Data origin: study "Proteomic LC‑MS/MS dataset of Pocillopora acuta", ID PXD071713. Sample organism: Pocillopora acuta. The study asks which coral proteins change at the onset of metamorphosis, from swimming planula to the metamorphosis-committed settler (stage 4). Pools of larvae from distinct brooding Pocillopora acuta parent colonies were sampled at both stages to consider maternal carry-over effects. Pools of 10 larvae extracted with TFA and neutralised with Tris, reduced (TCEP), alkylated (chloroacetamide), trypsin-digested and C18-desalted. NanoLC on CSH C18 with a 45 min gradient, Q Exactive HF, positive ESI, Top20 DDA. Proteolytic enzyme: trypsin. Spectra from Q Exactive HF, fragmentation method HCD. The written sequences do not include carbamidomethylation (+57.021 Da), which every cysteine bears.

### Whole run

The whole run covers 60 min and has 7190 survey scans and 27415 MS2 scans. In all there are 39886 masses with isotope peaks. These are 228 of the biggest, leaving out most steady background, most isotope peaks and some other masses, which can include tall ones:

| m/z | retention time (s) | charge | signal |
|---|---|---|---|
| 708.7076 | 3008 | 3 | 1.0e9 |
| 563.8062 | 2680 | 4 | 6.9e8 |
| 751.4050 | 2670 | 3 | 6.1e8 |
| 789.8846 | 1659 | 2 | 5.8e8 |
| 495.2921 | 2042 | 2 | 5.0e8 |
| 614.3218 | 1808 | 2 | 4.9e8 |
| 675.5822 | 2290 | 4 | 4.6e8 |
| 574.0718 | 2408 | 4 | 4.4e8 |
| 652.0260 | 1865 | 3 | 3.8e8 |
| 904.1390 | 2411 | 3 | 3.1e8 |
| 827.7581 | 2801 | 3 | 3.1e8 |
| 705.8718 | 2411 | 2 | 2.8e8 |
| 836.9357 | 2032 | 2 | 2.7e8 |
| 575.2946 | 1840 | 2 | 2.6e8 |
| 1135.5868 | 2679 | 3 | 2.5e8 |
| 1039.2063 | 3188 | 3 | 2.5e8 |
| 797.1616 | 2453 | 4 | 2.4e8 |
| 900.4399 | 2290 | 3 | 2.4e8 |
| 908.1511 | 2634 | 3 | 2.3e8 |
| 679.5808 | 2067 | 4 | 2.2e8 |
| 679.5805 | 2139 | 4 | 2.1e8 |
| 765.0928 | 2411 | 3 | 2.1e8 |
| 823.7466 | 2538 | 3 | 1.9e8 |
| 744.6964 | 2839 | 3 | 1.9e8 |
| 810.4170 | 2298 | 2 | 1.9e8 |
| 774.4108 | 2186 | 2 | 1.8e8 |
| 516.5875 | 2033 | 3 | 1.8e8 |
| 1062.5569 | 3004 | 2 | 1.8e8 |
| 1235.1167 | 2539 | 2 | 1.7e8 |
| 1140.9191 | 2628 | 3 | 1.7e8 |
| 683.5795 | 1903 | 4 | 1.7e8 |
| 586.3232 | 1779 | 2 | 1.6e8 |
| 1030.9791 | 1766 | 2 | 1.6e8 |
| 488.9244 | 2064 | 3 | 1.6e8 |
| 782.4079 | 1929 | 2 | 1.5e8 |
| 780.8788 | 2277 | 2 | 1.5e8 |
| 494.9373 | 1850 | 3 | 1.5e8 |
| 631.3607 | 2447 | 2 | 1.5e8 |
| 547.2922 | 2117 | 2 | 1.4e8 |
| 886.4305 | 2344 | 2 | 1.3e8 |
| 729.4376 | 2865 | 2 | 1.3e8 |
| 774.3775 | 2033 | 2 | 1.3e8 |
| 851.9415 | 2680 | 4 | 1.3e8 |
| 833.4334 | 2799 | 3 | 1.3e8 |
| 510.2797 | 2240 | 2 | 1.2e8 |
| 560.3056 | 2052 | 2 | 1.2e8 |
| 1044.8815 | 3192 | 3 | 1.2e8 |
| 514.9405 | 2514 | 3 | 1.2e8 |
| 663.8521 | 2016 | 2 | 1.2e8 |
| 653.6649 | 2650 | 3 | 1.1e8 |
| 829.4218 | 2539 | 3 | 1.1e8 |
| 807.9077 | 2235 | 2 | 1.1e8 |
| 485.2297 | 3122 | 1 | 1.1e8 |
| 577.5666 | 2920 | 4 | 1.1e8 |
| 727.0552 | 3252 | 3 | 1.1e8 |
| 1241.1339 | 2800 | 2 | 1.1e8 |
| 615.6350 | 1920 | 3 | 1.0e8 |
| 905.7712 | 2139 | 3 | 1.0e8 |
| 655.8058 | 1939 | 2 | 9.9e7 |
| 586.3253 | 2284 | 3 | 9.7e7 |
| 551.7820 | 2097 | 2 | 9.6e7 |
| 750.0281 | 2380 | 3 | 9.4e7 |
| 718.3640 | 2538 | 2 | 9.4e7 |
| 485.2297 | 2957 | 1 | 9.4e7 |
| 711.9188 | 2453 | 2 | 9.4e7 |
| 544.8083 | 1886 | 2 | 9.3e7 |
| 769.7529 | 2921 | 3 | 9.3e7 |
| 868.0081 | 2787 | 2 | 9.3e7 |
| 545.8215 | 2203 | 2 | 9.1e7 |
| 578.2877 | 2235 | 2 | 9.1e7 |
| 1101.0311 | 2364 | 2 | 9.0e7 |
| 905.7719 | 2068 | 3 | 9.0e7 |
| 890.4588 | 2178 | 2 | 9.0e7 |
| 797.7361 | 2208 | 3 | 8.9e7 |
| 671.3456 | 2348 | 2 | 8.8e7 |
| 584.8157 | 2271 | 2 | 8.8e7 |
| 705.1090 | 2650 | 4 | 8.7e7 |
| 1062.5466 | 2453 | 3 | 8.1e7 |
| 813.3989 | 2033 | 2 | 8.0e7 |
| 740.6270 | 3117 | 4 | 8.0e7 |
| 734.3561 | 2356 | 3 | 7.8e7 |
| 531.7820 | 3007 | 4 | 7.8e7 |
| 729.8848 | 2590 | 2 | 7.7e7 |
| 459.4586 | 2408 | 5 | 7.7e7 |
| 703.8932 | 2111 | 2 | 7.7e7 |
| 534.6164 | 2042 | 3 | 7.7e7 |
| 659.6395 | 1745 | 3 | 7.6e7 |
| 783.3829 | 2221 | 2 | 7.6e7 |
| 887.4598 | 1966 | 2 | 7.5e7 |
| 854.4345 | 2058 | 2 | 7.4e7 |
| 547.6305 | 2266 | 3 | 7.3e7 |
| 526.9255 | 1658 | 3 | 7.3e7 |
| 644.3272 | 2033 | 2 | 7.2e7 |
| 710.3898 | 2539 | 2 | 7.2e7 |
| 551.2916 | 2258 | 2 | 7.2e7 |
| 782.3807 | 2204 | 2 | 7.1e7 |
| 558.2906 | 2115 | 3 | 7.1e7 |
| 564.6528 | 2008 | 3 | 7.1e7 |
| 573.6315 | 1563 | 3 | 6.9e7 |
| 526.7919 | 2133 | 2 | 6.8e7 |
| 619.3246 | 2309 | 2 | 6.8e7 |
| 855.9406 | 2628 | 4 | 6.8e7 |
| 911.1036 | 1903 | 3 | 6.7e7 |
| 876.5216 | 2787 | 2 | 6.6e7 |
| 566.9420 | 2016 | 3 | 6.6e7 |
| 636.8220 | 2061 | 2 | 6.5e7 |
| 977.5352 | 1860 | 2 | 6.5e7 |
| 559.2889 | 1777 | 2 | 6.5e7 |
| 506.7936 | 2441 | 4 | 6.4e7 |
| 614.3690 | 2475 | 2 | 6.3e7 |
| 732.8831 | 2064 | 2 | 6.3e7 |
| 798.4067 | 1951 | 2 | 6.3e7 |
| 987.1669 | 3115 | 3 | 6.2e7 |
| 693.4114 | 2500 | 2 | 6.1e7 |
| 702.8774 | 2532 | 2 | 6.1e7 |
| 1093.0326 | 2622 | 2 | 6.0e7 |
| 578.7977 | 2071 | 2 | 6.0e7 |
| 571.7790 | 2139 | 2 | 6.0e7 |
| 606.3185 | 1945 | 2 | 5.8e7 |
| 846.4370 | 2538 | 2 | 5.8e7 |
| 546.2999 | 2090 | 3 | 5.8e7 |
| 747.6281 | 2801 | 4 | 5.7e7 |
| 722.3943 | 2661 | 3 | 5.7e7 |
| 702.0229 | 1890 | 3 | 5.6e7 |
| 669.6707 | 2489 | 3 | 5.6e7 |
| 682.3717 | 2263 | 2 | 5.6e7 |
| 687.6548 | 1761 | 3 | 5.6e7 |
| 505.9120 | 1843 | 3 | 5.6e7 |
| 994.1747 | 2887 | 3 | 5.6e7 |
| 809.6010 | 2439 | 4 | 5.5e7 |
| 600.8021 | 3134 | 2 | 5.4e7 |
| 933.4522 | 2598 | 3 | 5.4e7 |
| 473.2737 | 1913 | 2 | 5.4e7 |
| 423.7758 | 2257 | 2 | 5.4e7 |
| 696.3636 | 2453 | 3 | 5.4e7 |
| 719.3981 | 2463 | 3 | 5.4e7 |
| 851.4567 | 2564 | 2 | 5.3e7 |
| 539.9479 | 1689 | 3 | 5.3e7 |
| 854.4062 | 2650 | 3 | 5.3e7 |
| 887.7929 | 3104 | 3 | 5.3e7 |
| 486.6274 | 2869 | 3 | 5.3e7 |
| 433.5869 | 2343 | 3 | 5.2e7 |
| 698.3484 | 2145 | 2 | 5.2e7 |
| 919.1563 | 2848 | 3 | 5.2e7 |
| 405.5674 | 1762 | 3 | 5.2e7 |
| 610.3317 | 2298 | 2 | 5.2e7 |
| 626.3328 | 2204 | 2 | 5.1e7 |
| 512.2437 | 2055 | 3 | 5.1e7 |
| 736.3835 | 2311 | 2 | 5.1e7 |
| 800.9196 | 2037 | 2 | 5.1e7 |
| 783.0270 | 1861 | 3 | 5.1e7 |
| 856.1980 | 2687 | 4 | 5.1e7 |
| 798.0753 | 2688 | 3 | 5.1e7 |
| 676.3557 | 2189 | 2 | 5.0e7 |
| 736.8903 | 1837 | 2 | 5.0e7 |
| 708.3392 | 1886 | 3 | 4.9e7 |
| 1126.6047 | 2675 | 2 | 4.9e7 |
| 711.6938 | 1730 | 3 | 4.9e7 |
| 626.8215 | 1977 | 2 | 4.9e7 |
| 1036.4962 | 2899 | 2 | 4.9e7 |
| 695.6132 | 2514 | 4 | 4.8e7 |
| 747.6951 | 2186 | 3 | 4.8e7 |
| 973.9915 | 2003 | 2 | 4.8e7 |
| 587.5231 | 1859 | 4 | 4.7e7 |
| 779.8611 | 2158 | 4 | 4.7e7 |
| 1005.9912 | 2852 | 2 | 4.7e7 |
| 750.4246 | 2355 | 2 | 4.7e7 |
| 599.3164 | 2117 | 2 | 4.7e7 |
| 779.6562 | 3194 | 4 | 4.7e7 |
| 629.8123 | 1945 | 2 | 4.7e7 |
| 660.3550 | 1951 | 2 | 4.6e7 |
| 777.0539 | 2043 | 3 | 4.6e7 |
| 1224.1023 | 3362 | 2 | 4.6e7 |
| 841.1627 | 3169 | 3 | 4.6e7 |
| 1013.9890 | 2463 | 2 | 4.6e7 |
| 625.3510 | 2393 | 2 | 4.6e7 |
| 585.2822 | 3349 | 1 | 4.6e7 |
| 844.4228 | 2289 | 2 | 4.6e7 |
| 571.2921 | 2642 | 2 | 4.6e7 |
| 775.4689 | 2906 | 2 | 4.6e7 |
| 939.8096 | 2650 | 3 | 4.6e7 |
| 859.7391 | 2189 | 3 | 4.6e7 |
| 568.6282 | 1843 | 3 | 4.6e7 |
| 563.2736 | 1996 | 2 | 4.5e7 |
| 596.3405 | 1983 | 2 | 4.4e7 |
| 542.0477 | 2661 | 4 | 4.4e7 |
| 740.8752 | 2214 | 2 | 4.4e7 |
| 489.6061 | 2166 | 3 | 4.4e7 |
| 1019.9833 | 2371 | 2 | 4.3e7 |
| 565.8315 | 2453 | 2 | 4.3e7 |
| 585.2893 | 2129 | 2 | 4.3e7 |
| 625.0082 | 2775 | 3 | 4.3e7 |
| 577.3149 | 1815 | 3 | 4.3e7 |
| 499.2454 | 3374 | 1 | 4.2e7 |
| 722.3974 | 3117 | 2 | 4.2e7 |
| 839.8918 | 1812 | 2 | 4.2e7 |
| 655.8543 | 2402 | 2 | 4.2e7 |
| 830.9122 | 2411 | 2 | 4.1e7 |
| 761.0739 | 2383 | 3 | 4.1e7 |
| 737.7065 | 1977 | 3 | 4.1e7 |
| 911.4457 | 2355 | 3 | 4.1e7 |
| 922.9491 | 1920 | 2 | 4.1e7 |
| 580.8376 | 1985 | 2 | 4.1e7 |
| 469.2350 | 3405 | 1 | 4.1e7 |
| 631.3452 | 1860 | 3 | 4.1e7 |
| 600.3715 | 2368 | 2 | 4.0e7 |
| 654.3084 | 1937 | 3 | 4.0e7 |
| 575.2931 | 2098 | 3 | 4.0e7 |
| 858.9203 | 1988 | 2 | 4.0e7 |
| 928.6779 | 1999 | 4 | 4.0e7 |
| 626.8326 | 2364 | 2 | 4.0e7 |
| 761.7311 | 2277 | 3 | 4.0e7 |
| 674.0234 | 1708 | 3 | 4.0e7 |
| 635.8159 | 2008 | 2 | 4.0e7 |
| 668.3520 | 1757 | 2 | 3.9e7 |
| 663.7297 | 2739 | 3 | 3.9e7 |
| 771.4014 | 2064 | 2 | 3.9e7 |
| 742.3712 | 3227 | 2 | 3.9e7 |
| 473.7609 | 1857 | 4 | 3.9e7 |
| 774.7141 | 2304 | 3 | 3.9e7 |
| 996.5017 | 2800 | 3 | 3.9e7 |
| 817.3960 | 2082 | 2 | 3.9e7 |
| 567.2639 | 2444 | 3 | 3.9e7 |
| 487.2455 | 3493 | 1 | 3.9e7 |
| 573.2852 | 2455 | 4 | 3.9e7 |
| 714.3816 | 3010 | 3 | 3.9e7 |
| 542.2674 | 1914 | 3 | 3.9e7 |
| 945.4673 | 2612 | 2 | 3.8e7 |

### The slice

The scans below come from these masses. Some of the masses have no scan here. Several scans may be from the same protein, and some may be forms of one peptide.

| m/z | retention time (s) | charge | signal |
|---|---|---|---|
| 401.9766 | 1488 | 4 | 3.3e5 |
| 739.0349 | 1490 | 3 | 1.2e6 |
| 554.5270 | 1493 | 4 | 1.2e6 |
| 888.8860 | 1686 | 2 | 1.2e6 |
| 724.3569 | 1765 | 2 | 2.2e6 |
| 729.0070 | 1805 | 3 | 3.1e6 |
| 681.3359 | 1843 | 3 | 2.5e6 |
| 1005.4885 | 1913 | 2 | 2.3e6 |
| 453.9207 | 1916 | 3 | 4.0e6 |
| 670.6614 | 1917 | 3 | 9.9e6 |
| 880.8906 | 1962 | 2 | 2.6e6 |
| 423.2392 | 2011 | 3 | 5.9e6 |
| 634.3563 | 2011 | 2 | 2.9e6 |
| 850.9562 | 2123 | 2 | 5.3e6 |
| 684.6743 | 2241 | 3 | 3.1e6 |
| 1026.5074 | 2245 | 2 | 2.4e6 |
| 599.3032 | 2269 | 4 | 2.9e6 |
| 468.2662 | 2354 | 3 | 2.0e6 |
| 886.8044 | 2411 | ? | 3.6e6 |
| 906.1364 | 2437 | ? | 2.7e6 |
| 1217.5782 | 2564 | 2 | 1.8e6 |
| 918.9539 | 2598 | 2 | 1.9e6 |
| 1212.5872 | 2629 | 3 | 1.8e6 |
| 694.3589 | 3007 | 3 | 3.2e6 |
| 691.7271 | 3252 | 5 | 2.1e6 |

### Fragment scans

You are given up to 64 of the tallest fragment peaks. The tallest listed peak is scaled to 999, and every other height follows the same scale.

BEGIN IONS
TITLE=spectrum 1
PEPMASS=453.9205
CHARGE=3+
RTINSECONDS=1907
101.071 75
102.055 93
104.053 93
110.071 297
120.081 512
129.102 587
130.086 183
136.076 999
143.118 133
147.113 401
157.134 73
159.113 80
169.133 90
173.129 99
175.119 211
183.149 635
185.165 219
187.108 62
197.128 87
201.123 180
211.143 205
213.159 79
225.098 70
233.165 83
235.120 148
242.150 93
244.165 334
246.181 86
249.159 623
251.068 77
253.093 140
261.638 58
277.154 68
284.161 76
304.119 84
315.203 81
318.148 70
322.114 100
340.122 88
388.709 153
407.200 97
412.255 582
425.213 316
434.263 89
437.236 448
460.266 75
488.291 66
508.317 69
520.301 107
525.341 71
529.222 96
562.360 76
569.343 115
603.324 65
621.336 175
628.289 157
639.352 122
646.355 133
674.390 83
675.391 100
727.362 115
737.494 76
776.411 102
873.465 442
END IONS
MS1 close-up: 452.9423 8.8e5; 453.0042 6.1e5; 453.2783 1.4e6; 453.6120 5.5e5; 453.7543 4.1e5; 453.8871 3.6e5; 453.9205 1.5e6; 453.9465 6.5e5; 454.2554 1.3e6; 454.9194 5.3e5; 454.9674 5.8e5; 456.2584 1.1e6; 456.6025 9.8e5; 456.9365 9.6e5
Peptide: IYPLPHMYVVK [very high, 99%]
Protein: Succinate dehydrogenase [ubiquinone] iron-sulfur subunit, mitochondrial (pdam_00005222, A0A3M6T4T1, Pocillopora damicornis)
Annotated peaks:
| m/z | ion |
|---|---|
| 104.053 | M immonium |
| 110.071 | H immonium |
| 129.102 | y1-18 |
| 130.086 | y1-17 |
| 136.076 | Y immonium |
| 147.113 | y1 |
| 173.129 | y3^2+ |
| 246.181 | y2 |
| 249.159 | a2 |
| 277.154 | b2 |
| 388.709 | y6^2+ |
| 437.236 | y7^2+ |
| 508.317 | y4 |
| 529.222 | internal PHMY |
| 628.289 | internal PHMYV |
| 639.352 | y5 |
| 727.362 | internal PHMYVV |
| 776.411 | y6 |
| 873.465 | y7 |
Probable co-eluting peptide: HSSIPVIVIPPAK (3+, m/z 453.28): b2 225.098, y3 315.203, y4 412.255, b4 425.213, y5 525.341, b6 621.336, y7 737.494

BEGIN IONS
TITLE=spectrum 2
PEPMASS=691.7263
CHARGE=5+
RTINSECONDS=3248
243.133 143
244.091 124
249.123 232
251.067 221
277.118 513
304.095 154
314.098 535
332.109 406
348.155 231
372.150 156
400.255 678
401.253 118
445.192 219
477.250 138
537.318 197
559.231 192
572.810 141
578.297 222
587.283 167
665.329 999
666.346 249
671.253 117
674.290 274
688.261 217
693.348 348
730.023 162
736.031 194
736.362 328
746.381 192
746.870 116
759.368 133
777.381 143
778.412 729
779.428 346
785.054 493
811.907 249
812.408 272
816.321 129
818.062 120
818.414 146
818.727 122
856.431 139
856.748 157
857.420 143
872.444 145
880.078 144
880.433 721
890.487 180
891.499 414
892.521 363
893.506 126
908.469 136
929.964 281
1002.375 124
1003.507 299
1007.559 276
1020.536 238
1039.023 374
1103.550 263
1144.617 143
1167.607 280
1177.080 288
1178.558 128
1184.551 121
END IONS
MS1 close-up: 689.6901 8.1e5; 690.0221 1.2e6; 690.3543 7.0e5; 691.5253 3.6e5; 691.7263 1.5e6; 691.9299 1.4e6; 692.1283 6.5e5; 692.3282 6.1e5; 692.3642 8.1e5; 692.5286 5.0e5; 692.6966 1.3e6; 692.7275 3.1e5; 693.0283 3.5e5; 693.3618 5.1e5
Peptide: DSELNEQADVFEAFVHMAFEHDLLEHPGVK selected as M+1 [high, 90%]; alternatively DSELN(deam)EQADVFEAFVHMAFEHDLLEHPGVK [very low, 5%]
Protein: Uncharacterized protein (PMEA_00009144, A0AAU9WPE0, Pocillopora meandrina)
Annotated peaks, taking the likeliest candidate:
| m/z | ion |
|---|---|
| 243.133 | internal EL |
| 244.091 | internal NE |
| 249.123 | internal FE-28 |
| 277.118 | internal FE |
| 314.098 | b3-18 |
| 332.109 | b3 |
| 348.155 | internal FEA |
| 372.150 | internal NEQ |
| 400.255 | y4 |
| 445.192 | b4 |
| 537.318 | y5 |
| 559.231 | b5 |
| 572.810 | y10^2+ |
| 587.283 | y15^3+ |
| 666.346 | y6 |
| 671.253 | b6-17 |
| 736.031 | y19^3+ |
| 736.362 | y19^3+ isotope |
| 746.381 | y13^2+ |
| 779.428 | y7 |
| 785.054 | y20^3+ |
| 811.907 | y14^2+ |
| 812.408 | y14^2+ isotope |
| 816.321 | b7 |
| 818.062 | y21^3+ |
| 856.431 | y22^3+ |
| 880.433 | y15^2+ |
| 892.521 | y8 |
| 929.964 | y16^2+ |
| 1003.507 | y17^2+ |
| 1007.559 | y9 |
| 1039.023 | y18^2+ |
| 1103.550 | y19^2+ |
| 1144.617 | y10 |
| 1177.080 | y20^2+ |

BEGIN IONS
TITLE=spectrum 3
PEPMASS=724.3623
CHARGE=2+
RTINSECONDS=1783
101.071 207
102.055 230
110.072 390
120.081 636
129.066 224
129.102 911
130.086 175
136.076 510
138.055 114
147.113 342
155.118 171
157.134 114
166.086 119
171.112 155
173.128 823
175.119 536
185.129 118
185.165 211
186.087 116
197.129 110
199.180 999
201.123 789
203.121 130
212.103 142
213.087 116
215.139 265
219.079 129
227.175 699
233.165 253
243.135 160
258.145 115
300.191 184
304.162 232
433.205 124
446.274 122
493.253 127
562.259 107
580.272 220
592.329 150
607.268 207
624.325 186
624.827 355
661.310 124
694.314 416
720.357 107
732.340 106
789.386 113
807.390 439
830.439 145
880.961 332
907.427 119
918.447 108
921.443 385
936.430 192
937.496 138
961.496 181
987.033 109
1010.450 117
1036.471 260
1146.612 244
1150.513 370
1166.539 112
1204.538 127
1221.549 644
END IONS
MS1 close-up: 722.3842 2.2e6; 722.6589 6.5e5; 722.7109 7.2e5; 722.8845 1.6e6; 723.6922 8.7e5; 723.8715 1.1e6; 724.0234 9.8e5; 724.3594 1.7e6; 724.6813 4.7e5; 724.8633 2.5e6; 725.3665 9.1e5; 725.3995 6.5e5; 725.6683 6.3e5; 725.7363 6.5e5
Peptide: LLANDNLNFEER [very high, 99%]
Protein: Uncharacterized protein (PMEA_00009144, A0AAU9WPE0, Pocillopora meandrina)
Annotated peaks:
| m/z | ion |
|---|---|
| 102.055 | E immonium |
| 120.081 | F immonium |
| 175.119 | y1 |
| 199.180 | a2 |
| 227.175 | b2 |
| 304.162 | y2 |
| 433.205 | y3 |
| 562.259 | y4-18 |
| 580.272 | y4 |
| 694.314 | y5 |
| 789.386 | y6-18 |
| 921.443 | y7 |
| 1036.471 | y8 |
| 1150.513 | y9 |
| 1221.549 | y10 |
Probable co-eluting peptide: ECPNESCGAGVFMASHFDR (3+, m/z 724.30): y5 661.310, y6 732.340, y8 1010.450, y10 1166.539

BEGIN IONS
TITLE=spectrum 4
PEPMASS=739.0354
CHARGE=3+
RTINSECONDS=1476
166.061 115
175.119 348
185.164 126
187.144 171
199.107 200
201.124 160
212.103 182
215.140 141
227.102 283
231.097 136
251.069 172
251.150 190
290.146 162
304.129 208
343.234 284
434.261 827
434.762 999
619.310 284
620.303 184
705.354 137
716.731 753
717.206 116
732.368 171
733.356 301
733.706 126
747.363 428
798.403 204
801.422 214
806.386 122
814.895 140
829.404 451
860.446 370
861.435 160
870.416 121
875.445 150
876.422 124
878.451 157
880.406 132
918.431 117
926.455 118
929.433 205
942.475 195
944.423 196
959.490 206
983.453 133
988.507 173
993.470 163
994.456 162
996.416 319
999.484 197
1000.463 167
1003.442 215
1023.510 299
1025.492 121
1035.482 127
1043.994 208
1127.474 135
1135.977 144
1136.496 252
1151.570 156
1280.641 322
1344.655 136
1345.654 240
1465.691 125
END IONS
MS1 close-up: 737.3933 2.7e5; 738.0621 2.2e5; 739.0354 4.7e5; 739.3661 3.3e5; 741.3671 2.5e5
Peptide: KTEVEYGKEQYLQSIEDR [very high, 99%]
Protein: Succinate dehydrogenase [ubiquinone] iron-sulfur subunit, mitochondrial (pdam_00005222, A0A3M6T4T1, Pocillopora damicornis)
Annotated peaks:
| m/z | ion |
|---|---|
| 175.119 | y1 |
| 290.146 | y2 |
| 619.310 | y5 |
| 733.356 | y12^2+ |
| 747.363 | y6 |
| 806.386 | y13-17^2+ |
| 814.895 | y13^2+ |
| 860.446 | y7 |
| 870.416 | y14-18^2+ |
| 993.470 | y16^2+ |
| 1023.510 | y8 |
| 1035.482 | y17-17^2+ |
| 1043.994 | y17^2+ |
| 1151.570 | y9 |

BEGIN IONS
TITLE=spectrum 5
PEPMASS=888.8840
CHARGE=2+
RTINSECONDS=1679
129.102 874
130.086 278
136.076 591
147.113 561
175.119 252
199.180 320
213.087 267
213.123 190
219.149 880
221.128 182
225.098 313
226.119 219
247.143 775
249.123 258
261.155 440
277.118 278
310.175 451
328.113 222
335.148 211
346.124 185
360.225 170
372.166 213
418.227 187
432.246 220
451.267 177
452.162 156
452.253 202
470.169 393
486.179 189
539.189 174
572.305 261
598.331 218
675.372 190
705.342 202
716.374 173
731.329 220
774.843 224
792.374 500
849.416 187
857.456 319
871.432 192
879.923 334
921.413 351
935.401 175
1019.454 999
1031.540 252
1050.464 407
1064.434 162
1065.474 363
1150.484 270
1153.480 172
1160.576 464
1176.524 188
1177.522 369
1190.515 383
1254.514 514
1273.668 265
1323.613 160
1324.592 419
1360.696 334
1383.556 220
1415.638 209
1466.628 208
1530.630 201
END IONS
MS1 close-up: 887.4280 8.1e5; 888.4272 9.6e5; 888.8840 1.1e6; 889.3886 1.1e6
Peptide: FVFEGM(ox)EESGSEGLDK [very high, 99%]
Protein: Peptidase M20 dimerisation domain-containing protein (PMEA_00025519, A0AAU9VWQ3, Pocillopora meandrina)
Annotated peaks:
| m/z | ion |
|---|---|
| 129.102 | y1-18 |
| 130.086 | y1-17 |
| 147.113 | y1 |
| 219.149 | a2 |
| 247.143 | b2 |
| 328.113 | internal EES-18 |
| 346.124 | internal EES |
| 432.246 | y4 |
| 705.342 | y7 |
| 792.374 | y8 |
| 921.413 | y9 |
| 1050.464 | y10 |
| 1190.515 | y12-64 |
| 1254.514 | y12 |
| 1383.556 | y13 |
| 1466.628 | y14-64 |
| 1530.630 | y14 |

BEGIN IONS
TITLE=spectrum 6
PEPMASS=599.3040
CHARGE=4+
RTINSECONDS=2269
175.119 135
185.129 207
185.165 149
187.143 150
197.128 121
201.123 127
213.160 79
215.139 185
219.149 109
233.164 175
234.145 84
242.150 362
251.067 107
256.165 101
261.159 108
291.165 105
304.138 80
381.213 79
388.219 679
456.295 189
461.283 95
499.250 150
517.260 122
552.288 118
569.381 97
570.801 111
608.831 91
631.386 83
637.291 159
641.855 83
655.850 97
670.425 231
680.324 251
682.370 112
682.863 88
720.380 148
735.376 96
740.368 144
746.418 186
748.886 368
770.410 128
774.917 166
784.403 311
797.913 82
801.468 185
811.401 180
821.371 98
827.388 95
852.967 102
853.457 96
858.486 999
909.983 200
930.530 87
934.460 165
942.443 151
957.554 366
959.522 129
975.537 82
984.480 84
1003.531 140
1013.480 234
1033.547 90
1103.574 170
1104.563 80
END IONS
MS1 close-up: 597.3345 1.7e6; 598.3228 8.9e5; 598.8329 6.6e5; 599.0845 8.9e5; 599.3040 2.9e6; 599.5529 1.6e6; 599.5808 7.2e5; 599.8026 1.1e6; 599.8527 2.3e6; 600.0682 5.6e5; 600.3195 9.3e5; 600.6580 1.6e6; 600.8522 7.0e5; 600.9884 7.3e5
Peptide: WRYPSLSIHGIEGAFYEPGSK [very high, 99%]
Protein: Peptidase M20 dimerisation domain-containing protein (PMEA_00025519, A0AAU9VWQ3, Pocillopora meandrina)
Annotated peaks:
| m/z | ion |
|---|---|
| 234.145 | y2 |
| 291.165 | y3 |
| 388.219 | y4 |
| 499.250 | y5-18 |
| 517.260 | y5 |
| 570.801 | b9^2+ |
| 655.850 | b11^2+ |
| 680.324 | y6 |
| 720.380 | b12^2+ |
| 740.368 | b13-17^2+ |
| 748.886 | b13^2+ |
| 784.403 | b14^2+ |
| 827.388 | y7 |
| 975.537 | a8 |
| 1003.531 | b8 |
| 1104.563 | y20^2+ |

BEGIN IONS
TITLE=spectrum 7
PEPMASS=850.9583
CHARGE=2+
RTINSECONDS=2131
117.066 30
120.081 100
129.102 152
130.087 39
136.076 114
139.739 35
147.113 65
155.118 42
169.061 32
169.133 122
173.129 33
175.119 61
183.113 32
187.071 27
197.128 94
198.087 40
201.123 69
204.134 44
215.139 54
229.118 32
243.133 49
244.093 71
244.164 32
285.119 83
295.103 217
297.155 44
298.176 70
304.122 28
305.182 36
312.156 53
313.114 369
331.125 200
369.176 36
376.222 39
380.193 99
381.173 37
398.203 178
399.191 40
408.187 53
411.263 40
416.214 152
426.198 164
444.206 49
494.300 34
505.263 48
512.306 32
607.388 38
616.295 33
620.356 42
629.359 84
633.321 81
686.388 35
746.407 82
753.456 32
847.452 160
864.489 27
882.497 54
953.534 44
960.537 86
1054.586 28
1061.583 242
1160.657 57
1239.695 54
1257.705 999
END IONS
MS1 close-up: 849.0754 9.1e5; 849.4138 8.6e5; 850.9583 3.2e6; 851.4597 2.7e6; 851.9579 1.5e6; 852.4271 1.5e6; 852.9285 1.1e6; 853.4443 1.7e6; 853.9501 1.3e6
Peptide: EGGSIPVTLTLQEATGK [very high, 99%]
Protein: Peptidase M20 dimerisation domain-containing protein (PMEA_00025519, A0AAU9VWQ3, Pocillopora meandrina)
Annotated peaks:
| m/z | ion |
|---|---|
| 129.102 | y1-18 |
| 130.087 | y1-17 |
| 147.113 | y1 |
| 169.061 | b2-18 |
| 169.133 | internal PV-28 |
| 173.129 | internal SI-28 |
| 183.113 | internal SI-18 |
| 187.071 | b2 |
| 197.128 | internal PV |
| 201.123 | internal SI |
| 204.134 | y2 |
| 215.139 | internal TL |
| 244.093 | b3 |
| 298.176 | internal SIP |
| 305.182 | y3 |
| 313.114 | b4-18 |
| 331.125 | b4 |
| 376.222 | y4 |
| 411.263 | internal IPVT |
| 416.214 | a5 |
| 426.198 | b5-18 |
| 444.206 | b5 |
| 505.263 | y5 |
| 512.306 | internal PVTLT |
| 616.295 | y6-17 |
| 620.356 | y12-18^2+ |
| 629.359 | y12^2+ |
| 633.321 | y6 |
| 746.407 | y7 |
| 847.452 | y8 |
| 960.537 | y9 |
| 1061.583 | y10 |
| 1160.657 | y11 |
| 1239.695 | y12-18 |
| 1257.705 | y12 |

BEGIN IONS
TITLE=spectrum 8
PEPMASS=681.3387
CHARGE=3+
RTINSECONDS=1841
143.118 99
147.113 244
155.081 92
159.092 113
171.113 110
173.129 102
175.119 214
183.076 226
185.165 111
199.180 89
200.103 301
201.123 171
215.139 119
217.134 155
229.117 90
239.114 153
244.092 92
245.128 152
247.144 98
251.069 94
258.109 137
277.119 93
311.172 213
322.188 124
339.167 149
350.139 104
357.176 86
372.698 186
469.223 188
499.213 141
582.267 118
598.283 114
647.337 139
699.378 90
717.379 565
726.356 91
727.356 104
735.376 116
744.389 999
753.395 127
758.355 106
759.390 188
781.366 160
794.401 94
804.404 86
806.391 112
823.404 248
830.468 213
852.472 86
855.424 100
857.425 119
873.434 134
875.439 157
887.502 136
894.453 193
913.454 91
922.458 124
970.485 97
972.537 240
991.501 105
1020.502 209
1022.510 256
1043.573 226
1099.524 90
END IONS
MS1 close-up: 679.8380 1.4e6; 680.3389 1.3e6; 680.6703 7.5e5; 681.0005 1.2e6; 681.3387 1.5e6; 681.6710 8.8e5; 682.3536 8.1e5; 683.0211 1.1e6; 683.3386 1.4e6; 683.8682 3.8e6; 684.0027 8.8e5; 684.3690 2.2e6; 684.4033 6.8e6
Peptide: AQEMIHALQFEPSNEAVK [very high, 99%]
Protein: Uncharacterized protein (PMEA_00009144, A0AAU9WPE0, Pocillopora meandrina)
Annotated peaks:
| m/z | ion |
|---|---|
| 147.113 | y1 |
| 183.076 | b2-17 |
| 200.103 | b2 |
| 322.188 | internal IHA |
| 372.698 | y7^2+ |
| 499.213 | internal PSNEA |
| 598.283 | internal PSNEAV |
| 647.337 | y6 |
| 727.356 | y7-17 |
| 735.376 | y13^2+ |
| 744.389 | y7 |
| 781.366 | b7 |
| 855.424 | y8-18 |
| 873.434 | y8 |
| 894.453 | b8 |
| 1020.502 | y9 |
| 1022.510 | b9 |

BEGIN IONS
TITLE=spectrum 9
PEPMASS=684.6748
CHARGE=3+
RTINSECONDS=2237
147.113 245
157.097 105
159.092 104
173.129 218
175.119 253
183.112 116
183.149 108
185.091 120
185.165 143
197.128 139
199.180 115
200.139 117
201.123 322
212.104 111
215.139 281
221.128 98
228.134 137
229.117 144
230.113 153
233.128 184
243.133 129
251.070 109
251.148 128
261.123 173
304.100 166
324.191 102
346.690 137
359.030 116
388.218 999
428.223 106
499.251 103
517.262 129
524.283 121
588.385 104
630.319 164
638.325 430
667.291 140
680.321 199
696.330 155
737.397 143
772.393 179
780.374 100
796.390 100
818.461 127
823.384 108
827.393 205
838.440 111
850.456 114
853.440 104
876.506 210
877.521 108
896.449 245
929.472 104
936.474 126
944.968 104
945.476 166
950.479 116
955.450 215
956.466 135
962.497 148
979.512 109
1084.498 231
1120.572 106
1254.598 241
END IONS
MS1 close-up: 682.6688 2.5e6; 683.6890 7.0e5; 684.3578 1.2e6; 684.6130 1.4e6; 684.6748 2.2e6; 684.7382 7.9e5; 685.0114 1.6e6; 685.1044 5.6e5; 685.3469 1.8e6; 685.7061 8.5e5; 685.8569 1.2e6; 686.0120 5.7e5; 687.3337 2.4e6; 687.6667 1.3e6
Compared with scan 6, this peptide measures about 342.18 Da lighter. Shared peaks include that scan's y4, y5, y6 and y7.
Peptide: YPSLSIHGIEGAFYEPGSK [very high, 99%]
Protein: Peptidase M20 dimerisation domain-containing protein (PMEA_00025519, A0AAU9VWQ3, Pocillopora meandrina)
Annotated peaks:
| m/z | ion |
|---|---|
| 147.113 | y1 |
| 233.128 | a2 |
| 261.123 | b2 |
| 388.218 | y4 |
| 428.223 | b8^2+ |
| 499.251 | y5-18 |
| 517.262 | y5 |
| 630.319 | y18^3+ |
| 680.321 | y6 |
| 696.330 | y13^2+ |
| 796.390 | y15^2+ |
| 827.393 | y7 |
| 896.449 | y17^2+ |
| 944.968 | y18^2+ |
| 945.476 | y18^2+ isotope |
| 955.450 | y9 |
| 1084.498 | y10 |
| 1254.598 | y12 |

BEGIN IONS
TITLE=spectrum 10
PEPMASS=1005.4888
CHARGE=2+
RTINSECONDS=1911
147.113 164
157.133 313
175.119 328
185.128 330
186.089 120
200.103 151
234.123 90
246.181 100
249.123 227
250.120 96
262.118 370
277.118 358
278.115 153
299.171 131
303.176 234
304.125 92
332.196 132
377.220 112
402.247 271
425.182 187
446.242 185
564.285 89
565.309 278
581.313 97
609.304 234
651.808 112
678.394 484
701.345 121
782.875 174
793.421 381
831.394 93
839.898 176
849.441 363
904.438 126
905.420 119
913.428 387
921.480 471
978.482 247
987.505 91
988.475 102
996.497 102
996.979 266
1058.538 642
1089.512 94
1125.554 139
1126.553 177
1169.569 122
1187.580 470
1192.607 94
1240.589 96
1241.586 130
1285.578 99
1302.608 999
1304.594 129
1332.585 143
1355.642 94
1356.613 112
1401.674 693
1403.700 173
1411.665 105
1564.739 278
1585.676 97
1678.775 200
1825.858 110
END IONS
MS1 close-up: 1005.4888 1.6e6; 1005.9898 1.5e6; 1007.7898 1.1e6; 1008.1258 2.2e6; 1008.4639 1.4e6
Peptide: AIFNYVDEHQDLYVQR [very high, 99%]
Protein: Peptidase M20 dimerisation domain-containing protein (PMEA_00025519, A0AAU9VWQ3, Pocillopora meandrina)
Annotated peaks:
| m/z | ion |
|---|---|
| 157.133 | a2 |
| 175.119 | y1 |
| 185.128 | b2 |
| 234.123 | internal FN-28 |
| 250.120 | internal NY-28 |
| 262.118 | internal FN |
| 278.115 | internal NY |
| 303.176 | y2 |
| 332.196 | b3 |
| 402.247 | y3 |
| 425.182 | internal FNY |
| 446.242 | b4 |
| 565.309 | y4 |
| 581.313 | a5 |
| 609.304 | b5 |
| 651.808 | y10^2+ |
| 678.394 | y5 |
| 701.345 | y11^2+ |
| 782.875 | y12^2+ |
| 793.421 | y6 |
| 839.898 | y13^2+ |
| 913.428 | y14^2+ |
| 921.480 | y7 |
| 996.979 | p-17^2+ |
| 1058.538 | y8 |
| 1169.569 | y9-18 |
| 1187.580 | y9 |
| 1285.578 | y10-17 |
| 1302.608 | y10 |
| 1304.594 | a11 |
| 1332.585 | b11 |
| 1401.674 | y11 |
| 1564.739 | y12 |
| 1678.775 | y13 |
| 1825.858 | y14 |

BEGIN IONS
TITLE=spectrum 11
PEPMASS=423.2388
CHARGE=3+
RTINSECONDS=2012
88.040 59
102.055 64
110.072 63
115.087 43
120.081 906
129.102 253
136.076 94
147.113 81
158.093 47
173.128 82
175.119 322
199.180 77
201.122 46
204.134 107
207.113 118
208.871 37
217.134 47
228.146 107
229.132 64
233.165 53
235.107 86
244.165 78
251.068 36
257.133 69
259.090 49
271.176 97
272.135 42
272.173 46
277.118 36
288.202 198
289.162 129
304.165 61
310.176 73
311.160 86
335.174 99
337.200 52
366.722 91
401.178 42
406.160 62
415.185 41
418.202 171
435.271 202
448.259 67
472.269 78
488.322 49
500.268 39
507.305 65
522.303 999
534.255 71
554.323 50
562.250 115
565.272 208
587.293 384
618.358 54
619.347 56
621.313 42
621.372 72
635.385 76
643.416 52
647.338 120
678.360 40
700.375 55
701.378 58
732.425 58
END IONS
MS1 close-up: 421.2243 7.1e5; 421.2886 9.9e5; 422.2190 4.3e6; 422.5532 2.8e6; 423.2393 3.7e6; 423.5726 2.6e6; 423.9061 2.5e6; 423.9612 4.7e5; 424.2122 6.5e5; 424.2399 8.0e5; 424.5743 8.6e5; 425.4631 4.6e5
Peptide: IKEEFVSFLR [very high, 99%]
Protein: a variant or close relative of Uncharacterized protein (PMEA_00009144, A0AAU9WPE0, Pocillopora meandrina)
Annotated peaks:
| m/z | ion |
|---|---|
| 102.055 | E immonium |
| 120.081 | F immonium |
| 158.093 | y1-17 |
| 175.119 | y1 |
| 207.113 | internal SF-28 |
| 235.107 | internal SF |
| 259.090 | internal EE |
| 271.176 | y2-17 |
| 277.118 | internal EF |
| 288.202 | y2 |
| 406.160 | internal EEF |
| 435.271 | y3 |
| 500.268 | b4 |
| 522.303 | y4 |
| 534.255 | internal KEEF |
| 619.347 | a5 |
| 621.372 | y5 |
| 647.338 | b5 |

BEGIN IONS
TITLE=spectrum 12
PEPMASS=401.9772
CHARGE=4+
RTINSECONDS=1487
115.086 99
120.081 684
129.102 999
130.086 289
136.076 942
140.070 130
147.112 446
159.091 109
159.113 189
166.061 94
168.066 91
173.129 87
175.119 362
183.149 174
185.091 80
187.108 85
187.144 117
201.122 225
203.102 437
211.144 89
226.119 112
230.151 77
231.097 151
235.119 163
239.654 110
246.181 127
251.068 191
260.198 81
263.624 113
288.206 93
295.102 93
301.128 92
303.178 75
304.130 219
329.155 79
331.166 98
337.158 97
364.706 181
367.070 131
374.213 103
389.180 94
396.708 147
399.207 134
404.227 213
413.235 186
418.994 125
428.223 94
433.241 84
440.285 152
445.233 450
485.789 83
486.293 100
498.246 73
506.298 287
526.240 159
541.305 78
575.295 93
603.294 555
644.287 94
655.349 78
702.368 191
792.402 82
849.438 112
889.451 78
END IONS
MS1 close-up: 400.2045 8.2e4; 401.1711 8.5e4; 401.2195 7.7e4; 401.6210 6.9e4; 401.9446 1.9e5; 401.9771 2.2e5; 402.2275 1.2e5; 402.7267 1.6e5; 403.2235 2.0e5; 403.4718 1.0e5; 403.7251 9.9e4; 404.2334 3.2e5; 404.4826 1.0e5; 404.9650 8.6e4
Relative to scan 1, this peptide measures about 245.14 Da heavier. Recurring here: scan 1's y1, y2 and y3^2+.
Peptide: TKIYPLPHM(ox)YVVK [very high, 99%]
Protein: Succinate dehydrogenase [ubiquinone] iron-sulfur subunit, mitochondrial (pdam_00005222, A0A3M6T4T1, Pocillopora damicornis)
Annotated peaks:
| m/z | ion |
|---|---|
| 129.102 | y1-18 |
| 130.086 | y1-17 |
| 136.076 | Y immonium |
| 147.112 | y1 |
| 173.129 | y3^2+ |
| 230.151 | b2 |
| 246.181 | y2 |
| 364.706 | y6-64^2+ |
| 396.708 | y6^2+ |
| 413.235 | y7-64^2+ |
| 445.233 | y7^2+ |
| 506.298 | b4 |
| 644.287 | internal PHM(ox)YV |
| 655.349 | y5 |
| 792.402 | y6 |

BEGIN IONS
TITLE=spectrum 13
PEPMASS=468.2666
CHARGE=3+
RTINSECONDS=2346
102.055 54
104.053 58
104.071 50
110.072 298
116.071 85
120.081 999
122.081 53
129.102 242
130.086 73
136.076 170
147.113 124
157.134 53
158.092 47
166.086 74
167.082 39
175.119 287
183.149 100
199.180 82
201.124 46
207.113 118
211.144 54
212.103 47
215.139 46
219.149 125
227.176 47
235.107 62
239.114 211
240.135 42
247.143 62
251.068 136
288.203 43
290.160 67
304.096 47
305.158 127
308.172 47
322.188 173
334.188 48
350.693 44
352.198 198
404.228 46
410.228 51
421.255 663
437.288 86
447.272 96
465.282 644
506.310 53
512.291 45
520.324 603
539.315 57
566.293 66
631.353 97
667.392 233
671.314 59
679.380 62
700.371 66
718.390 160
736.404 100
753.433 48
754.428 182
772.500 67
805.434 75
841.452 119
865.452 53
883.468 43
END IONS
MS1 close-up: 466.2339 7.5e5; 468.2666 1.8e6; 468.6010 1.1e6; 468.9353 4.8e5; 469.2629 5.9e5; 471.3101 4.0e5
Peptide: HTLLPSSFVVFR [very high, 99%]
Protein: CSC1/OSCA1-like 7TM region domain-containing protein (pdam_00007532, A0A3M6TGK1, Pocillopora damicornis)
Annotated peaks:
| m/z | ion |
|---|---|
| 110.072 | H immonium |
| 120.081 | F immonium |
| 158.092 | y1-17 |
| 175.119 | y1 |
| 183.149 | internal LP-28 |
| 199.180 | internal LL-28 |
| 207.113 | internal SF-28 |
| 211.144 | internal LP |
| 215.139 | internal TL |
| 219.149 | internal FV-28 |
| 227.176 | internal LL |
| 235.107 | internal SF |
| 239.114 | b2 |
| 247.143 | internal FV |
| 305.158 | y2-17 |
| 322.188 | y2 |
| 334.188 | b3-18 |
| 352.198 | b3 |
| 404.228 | y3-17 |
| 421.255 | y3 |
| 437.288 | a4 |
| 447.272 | b4-18 |
| 465.282 | b4 |
| 520.324 | y4 |
| 631.353 | b6-18 |
| 667.392 | y5 |
| 718.390 | b7-18 |
| 736.404 | b7 |
| 754.428 | y6 |
| 841.452 | y7 |
| 865.452 | b8-18 |
| 883.468 | b8 |

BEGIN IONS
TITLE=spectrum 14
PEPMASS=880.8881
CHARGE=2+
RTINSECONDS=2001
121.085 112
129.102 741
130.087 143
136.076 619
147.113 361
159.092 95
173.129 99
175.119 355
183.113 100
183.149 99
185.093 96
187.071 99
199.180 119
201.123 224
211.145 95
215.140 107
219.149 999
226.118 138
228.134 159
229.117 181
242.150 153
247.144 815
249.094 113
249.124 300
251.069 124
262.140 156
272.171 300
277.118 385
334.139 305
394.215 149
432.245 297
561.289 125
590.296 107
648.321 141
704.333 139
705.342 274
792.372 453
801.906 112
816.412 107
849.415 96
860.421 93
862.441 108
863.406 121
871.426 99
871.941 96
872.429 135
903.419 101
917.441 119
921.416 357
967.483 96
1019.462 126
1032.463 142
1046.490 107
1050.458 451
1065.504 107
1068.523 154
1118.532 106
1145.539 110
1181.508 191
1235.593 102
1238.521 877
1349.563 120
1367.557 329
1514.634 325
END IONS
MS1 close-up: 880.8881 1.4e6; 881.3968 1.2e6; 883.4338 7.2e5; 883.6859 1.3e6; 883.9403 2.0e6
Against scan 5, this peptide measures about 15.99 Da lighter. The peaks in common include that scan's b2, y1, y4, y7, y8, y9 and y10. Shifted by that mass: scan 5's y12 to 1238.521, y13 to 1367.557, y14 to 1514.634.
Peptide: FVFEGMEESGSEGLDK [very high, 99%]
Protein: Peptidase M20 dimerisation domain-containing protein (PMEA_00025519, A0AAU9VWQ3, Pocillopora meandrina)
Annotated peaks:
| m/z | ion |
|---|---|
| 129.102 | y1-18 |
| 130.087 | y1-17 |
| 147.113 | y1 |
| 187.071 | internal EG |
| 201.123 | internal LD-28 |
| 219.149 | a2 |
| 229.117 | internal LD |
| 247.144 | b2 |
| 249.124 | internal FE-28 |
| 262.140 | y2 |
| 277.118 | internal FE |
| 334.139 | internal FEG |
| 394.215 | b3 |
| 432.245 | y4 |
| 561.289 | y5 |
| 648.321 | y6 |
| 705.342 | y7 |
| 792.372 | y8 |
| 921.416 | y9 |
| 1050.458 | y10 |
| 1181.508 | y11 |
| 1238.521 | y12 |
| 1349.563 | y13-18 |
| 1367.557 | y13 |
| 1514.634 | y14 |

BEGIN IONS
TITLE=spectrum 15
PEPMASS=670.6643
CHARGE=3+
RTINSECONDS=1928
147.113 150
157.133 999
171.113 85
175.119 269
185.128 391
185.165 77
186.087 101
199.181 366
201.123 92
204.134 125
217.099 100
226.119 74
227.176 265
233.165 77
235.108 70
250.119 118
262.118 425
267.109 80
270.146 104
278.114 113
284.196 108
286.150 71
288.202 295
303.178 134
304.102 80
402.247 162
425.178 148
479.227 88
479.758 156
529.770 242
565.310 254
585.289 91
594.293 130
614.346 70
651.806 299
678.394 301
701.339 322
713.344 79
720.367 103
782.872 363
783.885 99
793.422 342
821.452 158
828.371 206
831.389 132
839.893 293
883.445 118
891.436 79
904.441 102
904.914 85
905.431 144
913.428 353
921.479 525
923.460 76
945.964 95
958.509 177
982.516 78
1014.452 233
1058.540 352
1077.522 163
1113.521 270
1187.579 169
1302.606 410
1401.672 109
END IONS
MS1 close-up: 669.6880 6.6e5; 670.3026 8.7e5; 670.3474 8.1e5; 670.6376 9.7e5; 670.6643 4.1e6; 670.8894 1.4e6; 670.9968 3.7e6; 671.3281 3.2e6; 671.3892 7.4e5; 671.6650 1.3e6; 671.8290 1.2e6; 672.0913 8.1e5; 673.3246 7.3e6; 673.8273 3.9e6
Same neutral mass as scan 10, in a different charge state and at about the same time. The peaks in common include scan 10's y9, y10, y10^2+, y11, y11^2+, y12^2+, y13^2+ and y14^2+.
Peptide: AIFNYVDEHQDLYVQR [very high, 99%]
Protein: Peptidase M20 dimerisation domain-containing protein (PMEA_00025519, A0AAU9VWQ3, Pocillopora meandrina)
Annotated peaks:
| m/z | ion |
|---|---|
| 157.133 | a2 |
| 175.119 | y1 |
| 185.128 | b2 |
| 250.119 | internal NY-28 |
| 262.118 | internal FN |
| 267.109 | internal EH |
| 278.114 | internal NY |
| 286.150 | y2-17 |
| 303.178 | y2 |
| 402.247 | y3 |
| 425.178 | internal FNY |
| 529.770 | y8^2+ |
| 565.310 | y4 |
| 585.289 | y9-18^2+ |
| 594.293 | y9^2+ |
| 651.806 | y10^2+ |
| 678.394 | y5 |
| 701.339 | y11^2+ |
| 782.872 | y12^2+ |
| 793.422 | y6 |
| 839.893 | y13^2+ |
| 904.914 | y14-17^2+ |
| 913.428 | y14^2+ |
| 921.479 | y7 |
| 1058.540 | y8 |
| 1187.579 | y9 |
| 1302.606 | y10 |
| 1401.672 | y11 |

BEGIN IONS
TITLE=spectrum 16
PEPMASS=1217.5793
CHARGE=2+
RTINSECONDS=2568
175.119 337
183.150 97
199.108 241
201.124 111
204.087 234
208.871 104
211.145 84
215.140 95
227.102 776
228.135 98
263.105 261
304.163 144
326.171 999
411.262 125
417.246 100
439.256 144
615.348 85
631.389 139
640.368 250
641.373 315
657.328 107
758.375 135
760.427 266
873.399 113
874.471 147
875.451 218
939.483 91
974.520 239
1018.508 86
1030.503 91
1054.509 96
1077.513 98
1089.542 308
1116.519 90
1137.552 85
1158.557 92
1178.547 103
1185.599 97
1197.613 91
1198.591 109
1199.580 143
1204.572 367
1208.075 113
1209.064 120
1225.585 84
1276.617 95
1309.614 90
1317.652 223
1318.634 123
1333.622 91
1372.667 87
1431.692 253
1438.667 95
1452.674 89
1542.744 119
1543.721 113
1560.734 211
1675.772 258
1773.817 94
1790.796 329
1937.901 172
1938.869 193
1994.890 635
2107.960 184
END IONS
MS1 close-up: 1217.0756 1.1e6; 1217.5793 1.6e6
Peptide: PEVIGFDDENLDDVDETLIER selected as M+1 [very high, 99%]
Protein: Mitochondrial import receptor subunit TOM22 homolog (pdam_00010088, A0A3M6TT79, Pocillopora damicornis)
Annotated peaks:
| m/z | ion |
|---|---|
| 175.119 | y1 |
| 199.108 | a2 |
| 215.140 | internal TL |
| 227.102 | b2 |
| 228.135 | internal NL |
| 263.105 | internal FD |
| 304.163 | y2 |
| 326.171 | b3 |
| 411.262 | a4 |
| 417.246 | y3 |
| 439.256 | b4 |
| 758.375 | b7 |
| 760.427 | y6 |
| 873.399 | b8 |
| 875.451 | y7 |
| 974.520 | y8 |
| 1089.542 | y9 |
| 1204.572 | y10 |
| 1208.075 | p-18^2+ |
| 1317.652 | y11 |
| 1431.692 | y12 |
| 1542.744 | y13-18 |
| 1543.721 | y13-17 |
| 1560.734 | y13 |
| 1675.772 | y14 |
| 1790.796 | y15 |
| 1994.890 | y17 |
| 2107.960 | y18 |

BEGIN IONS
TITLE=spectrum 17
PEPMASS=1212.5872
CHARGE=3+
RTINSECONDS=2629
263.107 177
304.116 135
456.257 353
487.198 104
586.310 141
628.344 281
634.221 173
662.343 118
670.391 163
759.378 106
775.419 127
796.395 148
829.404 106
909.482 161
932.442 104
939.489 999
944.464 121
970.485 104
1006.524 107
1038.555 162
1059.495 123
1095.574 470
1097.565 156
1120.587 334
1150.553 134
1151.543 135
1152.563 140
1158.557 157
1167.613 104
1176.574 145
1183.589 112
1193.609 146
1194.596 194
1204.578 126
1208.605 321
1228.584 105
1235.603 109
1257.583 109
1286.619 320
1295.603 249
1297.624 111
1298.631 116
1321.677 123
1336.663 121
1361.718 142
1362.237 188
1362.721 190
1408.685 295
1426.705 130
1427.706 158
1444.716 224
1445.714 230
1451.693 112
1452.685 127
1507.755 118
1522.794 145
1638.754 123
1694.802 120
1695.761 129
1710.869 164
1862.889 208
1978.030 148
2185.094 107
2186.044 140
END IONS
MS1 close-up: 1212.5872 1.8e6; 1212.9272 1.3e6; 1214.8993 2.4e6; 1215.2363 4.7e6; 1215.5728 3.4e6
Peptide: TLCVYGHLDVQPAKLEDGWDTDPFTLTEIDGK selected as M+2 [high, 90%]
Protein: Peptidase M20 dimerisation domain-containing protein (PMEA_00025519, A0AAU9VWQ3, Pocillopora meandrina)
Annotated peaks:
| m/z | ion |
|---|---|
| 662.343 | y6 |
| 775.419 | y7 |
| 944.464 | b8 |
| 970.485 | b17^2+ |
| 1059.495 | b9 |
| 1120.587 | y10 |
| 1158.557 | b10 |
| 1235.603 | y11 |
| 1257.583 | b22^2+ |
| 1286.619 | b11 |
| 1336.663 | y12 |
| 1451.693 | y13 |
| 1452.685 | y13 isotope |
| 1694.802 | y15 |

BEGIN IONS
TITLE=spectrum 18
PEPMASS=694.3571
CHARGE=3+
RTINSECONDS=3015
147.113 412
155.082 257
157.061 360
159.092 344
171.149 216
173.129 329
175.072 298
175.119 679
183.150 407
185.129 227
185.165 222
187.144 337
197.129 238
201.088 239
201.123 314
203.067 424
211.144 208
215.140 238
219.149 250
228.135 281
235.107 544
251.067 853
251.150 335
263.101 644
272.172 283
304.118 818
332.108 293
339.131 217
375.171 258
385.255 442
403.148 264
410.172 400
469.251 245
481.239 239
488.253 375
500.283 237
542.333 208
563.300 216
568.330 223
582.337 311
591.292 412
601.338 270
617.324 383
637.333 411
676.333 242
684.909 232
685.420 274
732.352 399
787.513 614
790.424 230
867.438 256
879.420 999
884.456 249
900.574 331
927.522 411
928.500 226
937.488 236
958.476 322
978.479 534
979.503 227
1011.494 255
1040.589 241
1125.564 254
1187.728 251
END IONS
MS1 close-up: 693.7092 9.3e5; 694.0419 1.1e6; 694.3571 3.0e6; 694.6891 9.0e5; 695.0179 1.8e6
Peptide: no peptide assigned

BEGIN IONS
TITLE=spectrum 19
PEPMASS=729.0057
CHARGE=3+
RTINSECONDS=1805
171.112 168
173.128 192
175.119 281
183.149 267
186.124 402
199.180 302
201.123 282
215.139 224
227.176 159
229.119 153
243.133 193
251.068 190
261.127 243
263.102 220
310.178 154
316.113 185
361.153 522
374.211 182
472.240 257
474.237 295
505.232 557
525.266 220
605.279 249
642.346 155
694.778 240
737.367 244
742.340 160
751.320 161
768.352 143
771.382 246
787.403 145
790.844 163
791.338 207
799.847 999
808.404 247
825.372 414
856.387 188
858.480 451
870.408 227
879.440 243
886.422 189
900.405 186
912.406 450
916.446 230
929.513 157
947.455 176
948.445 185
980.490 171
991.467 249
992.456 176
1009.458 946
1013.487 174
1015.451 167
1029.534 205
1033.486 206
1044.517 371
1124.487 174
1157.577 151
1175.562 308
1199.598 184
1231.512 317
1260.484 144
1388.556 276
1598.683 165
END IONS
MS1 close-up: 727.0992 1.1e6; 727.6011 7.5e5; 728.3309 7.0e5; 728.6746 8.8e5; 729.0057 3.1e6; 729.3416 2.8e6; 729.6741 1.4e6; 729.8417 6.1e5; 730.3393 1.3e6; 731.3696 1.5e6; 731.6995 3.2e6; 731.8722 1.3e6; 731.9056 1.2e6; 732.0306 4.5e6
Peptide: NVM(ox)LLPLGACDDGAHSQNEK [high, 90%]
Protein: Peptidase M20 dimerisation domain-containing protein (PMEA_00025519, A0AAU9VWQ3, Pocillopora meandrina)
Annotated peaks:
| m/z | ion |
|---|---|
| 186.124 | a2 |
| 361.153 | b3 |
| 374.211 | internal M(ox)LL |
| 474.237 | b4 |
| 605.279 | y5 |
| 694.778 | y13^2+ |
| 742.340 | y6 |
| 751.320 | y14^2+ |
| 790.844 | y15-18^2+ |
| 791.338 | y15-17^2+ |
| 799.847 | y15^2+ |
| 825.372 | b16-18^2+ |
| 856.387 | y16^2+ |
| 870.408 | y8 |
| 1260.484 | y11 |
| 1388.556 | y13 |
| 1598.683 | y15 |

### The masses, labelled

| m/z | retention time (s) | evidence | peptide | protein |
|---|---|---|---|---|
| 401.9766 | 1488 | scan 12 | TKIYPLPHM(ox)YVVK | Succinate dehydrogenase [ubiquinone] iron-sulfur subunit, mitochondrial (A0A3M6T4T1) |
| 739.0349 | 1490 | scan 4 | KTEVEYGKEQYLQSIEDR | Succinate dehydrogenase [ubiquinone] iron-sulfur subunit, mitochondrial (A0A3M6T4T1) |
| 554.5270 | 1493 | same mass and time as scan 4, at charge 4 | KTEVEYGKEQYLQSIEDR | Succinate dehydrogenase [ubiquinone] iron-sulfur subunit, mitochondrial (A0A3M6T4T1) |
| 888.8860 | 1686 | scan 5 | FVFEGM(ox)EESGSEGLDK | Peptidase M20 dimerisation domain-containing protein (A0AAU9VWQ3) |
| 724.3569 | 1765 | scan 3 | LLANDNLNFEER | Uncharacterized protein (A0AAU9WPE0) |
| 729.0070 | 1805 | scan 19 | NVM(ox)LLPLGACDDGAHSQNEK | Peptidase M20 dimerisation domain-containing protein (A0AAU9VWQ3) |
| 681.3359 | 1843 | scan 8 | AQEMIHALQFEPSNEAVK | Uncharacterized protein (A0AAU9WPE0) |
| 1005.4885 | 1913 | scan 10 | AIFNYVDEHQDLYVQR | Peptidase M20 dimerisation domain-containing protein (A0AAU9VWQ3) |
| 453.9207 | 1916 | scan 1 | IYPLPHMYVVK | Succinate dehydrogenase [ubiquinone] iron-sulfur subunit, mitochondrial (A0A3M6T4T1) |
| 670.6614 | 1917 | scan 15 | AIFNYVDEHQDLYVQR | Peptidase M20 dimerisation domain-containing protein (A0AAU9VWQ3) |
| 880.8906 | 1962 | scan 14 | FVFEGMEESGSEGLDK | Peptidase M20 dimerisation domain-containing protein (A0AAU9VWQ3) |
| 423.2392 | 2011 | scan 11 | IKEEFVSFLR | a variant or close relative of Uncharacterized protein (A0AAU9WPE0) |
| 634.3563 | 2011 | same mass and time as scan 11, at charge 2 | IKEEFVSFLR | a variant or close relative of Uncharacterized protein (A0AAU9WPE0) |
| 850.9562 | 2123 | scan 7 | EGGSIPVTLTLQEATGK | Peptidase M20 dimerisation domain-containing protein (A0AAU9VWQ3) |
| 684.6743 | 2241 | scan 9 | YPSLSIHGIEGAFYEPGSK | Peptidase M20 dimerisation domain-containing protein (A0AAU9VWQ3) |
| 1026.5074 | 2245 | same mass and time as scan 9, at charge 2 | YPSLSIHGIEGAFYEPGSK | Peptidase M20 dimerisation domain-containing protein (A0AAU9VWQ3) |
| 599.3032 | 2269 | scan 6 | WRYPSLSIHGIEGAFYEPGSK | Peptidase M20 dimerisation domain-containing protein (A0AAU9VWQ3) |
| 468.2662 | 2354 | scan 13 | HTLLPSSFVVFR | CSC1/OSCA1-like 7TM region domain-containing protein (A0A3M6TGK1) |
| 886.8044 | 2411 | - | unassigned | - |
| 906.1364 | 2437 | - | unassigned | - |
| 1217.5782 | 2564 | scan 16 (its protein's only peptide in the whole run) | PEVIGFDDENLDDVDETLIER selected as M+1 | Mitochondrial import receptor subunit TOM22 homolog (A0A3M6TT79) (rests on one peptide) |
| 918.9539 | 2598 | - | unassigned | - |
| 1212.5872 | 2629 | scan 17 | TLCVYGHLDVQPAKLEDGWDTDPFTLTEIDGK selected as M+2 | Peptidase M20 dimerisation domain-containing protein (A0AAU9VWQ3) |
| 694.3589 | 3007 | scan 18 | unassigned | - |
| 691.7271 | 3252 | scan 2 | DSELNEQADVFEAFVHMAFEHDLLEHPGVK selected as M+1 | Uncharacterized protein (A0AAU9WPE0) |

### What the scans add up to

- Scans 1, 4 and 12: 3 peptides of Succinate dehydrogenase [ubiquinone] iron-sulfur subunit, mitochondrial (pdam_00005222, A0A3M6T4T1, Pocillopora damicornis). These scans cover residues 89-101 and 124-141 of its 246 residues.
- Scans 2, 3, 8 and 11: 4 peptides of Uncharacterized protein (PMEA_00009144, A0AAU9WPE0, Pocillopora meandrina) or of its close relatives.
- Scans 5, 6, 7, 9, 10, 14, 15, 17 and 19: 7 peptides of Peptidase M20 dimerisation domain-containing protein (PMEA_00025519, A0AAU9VWQ3, Pocillopora meandrina). These scans cover residues 10-25, 96-127, 163-178, 312-332 and 417-453 of its 477 residues.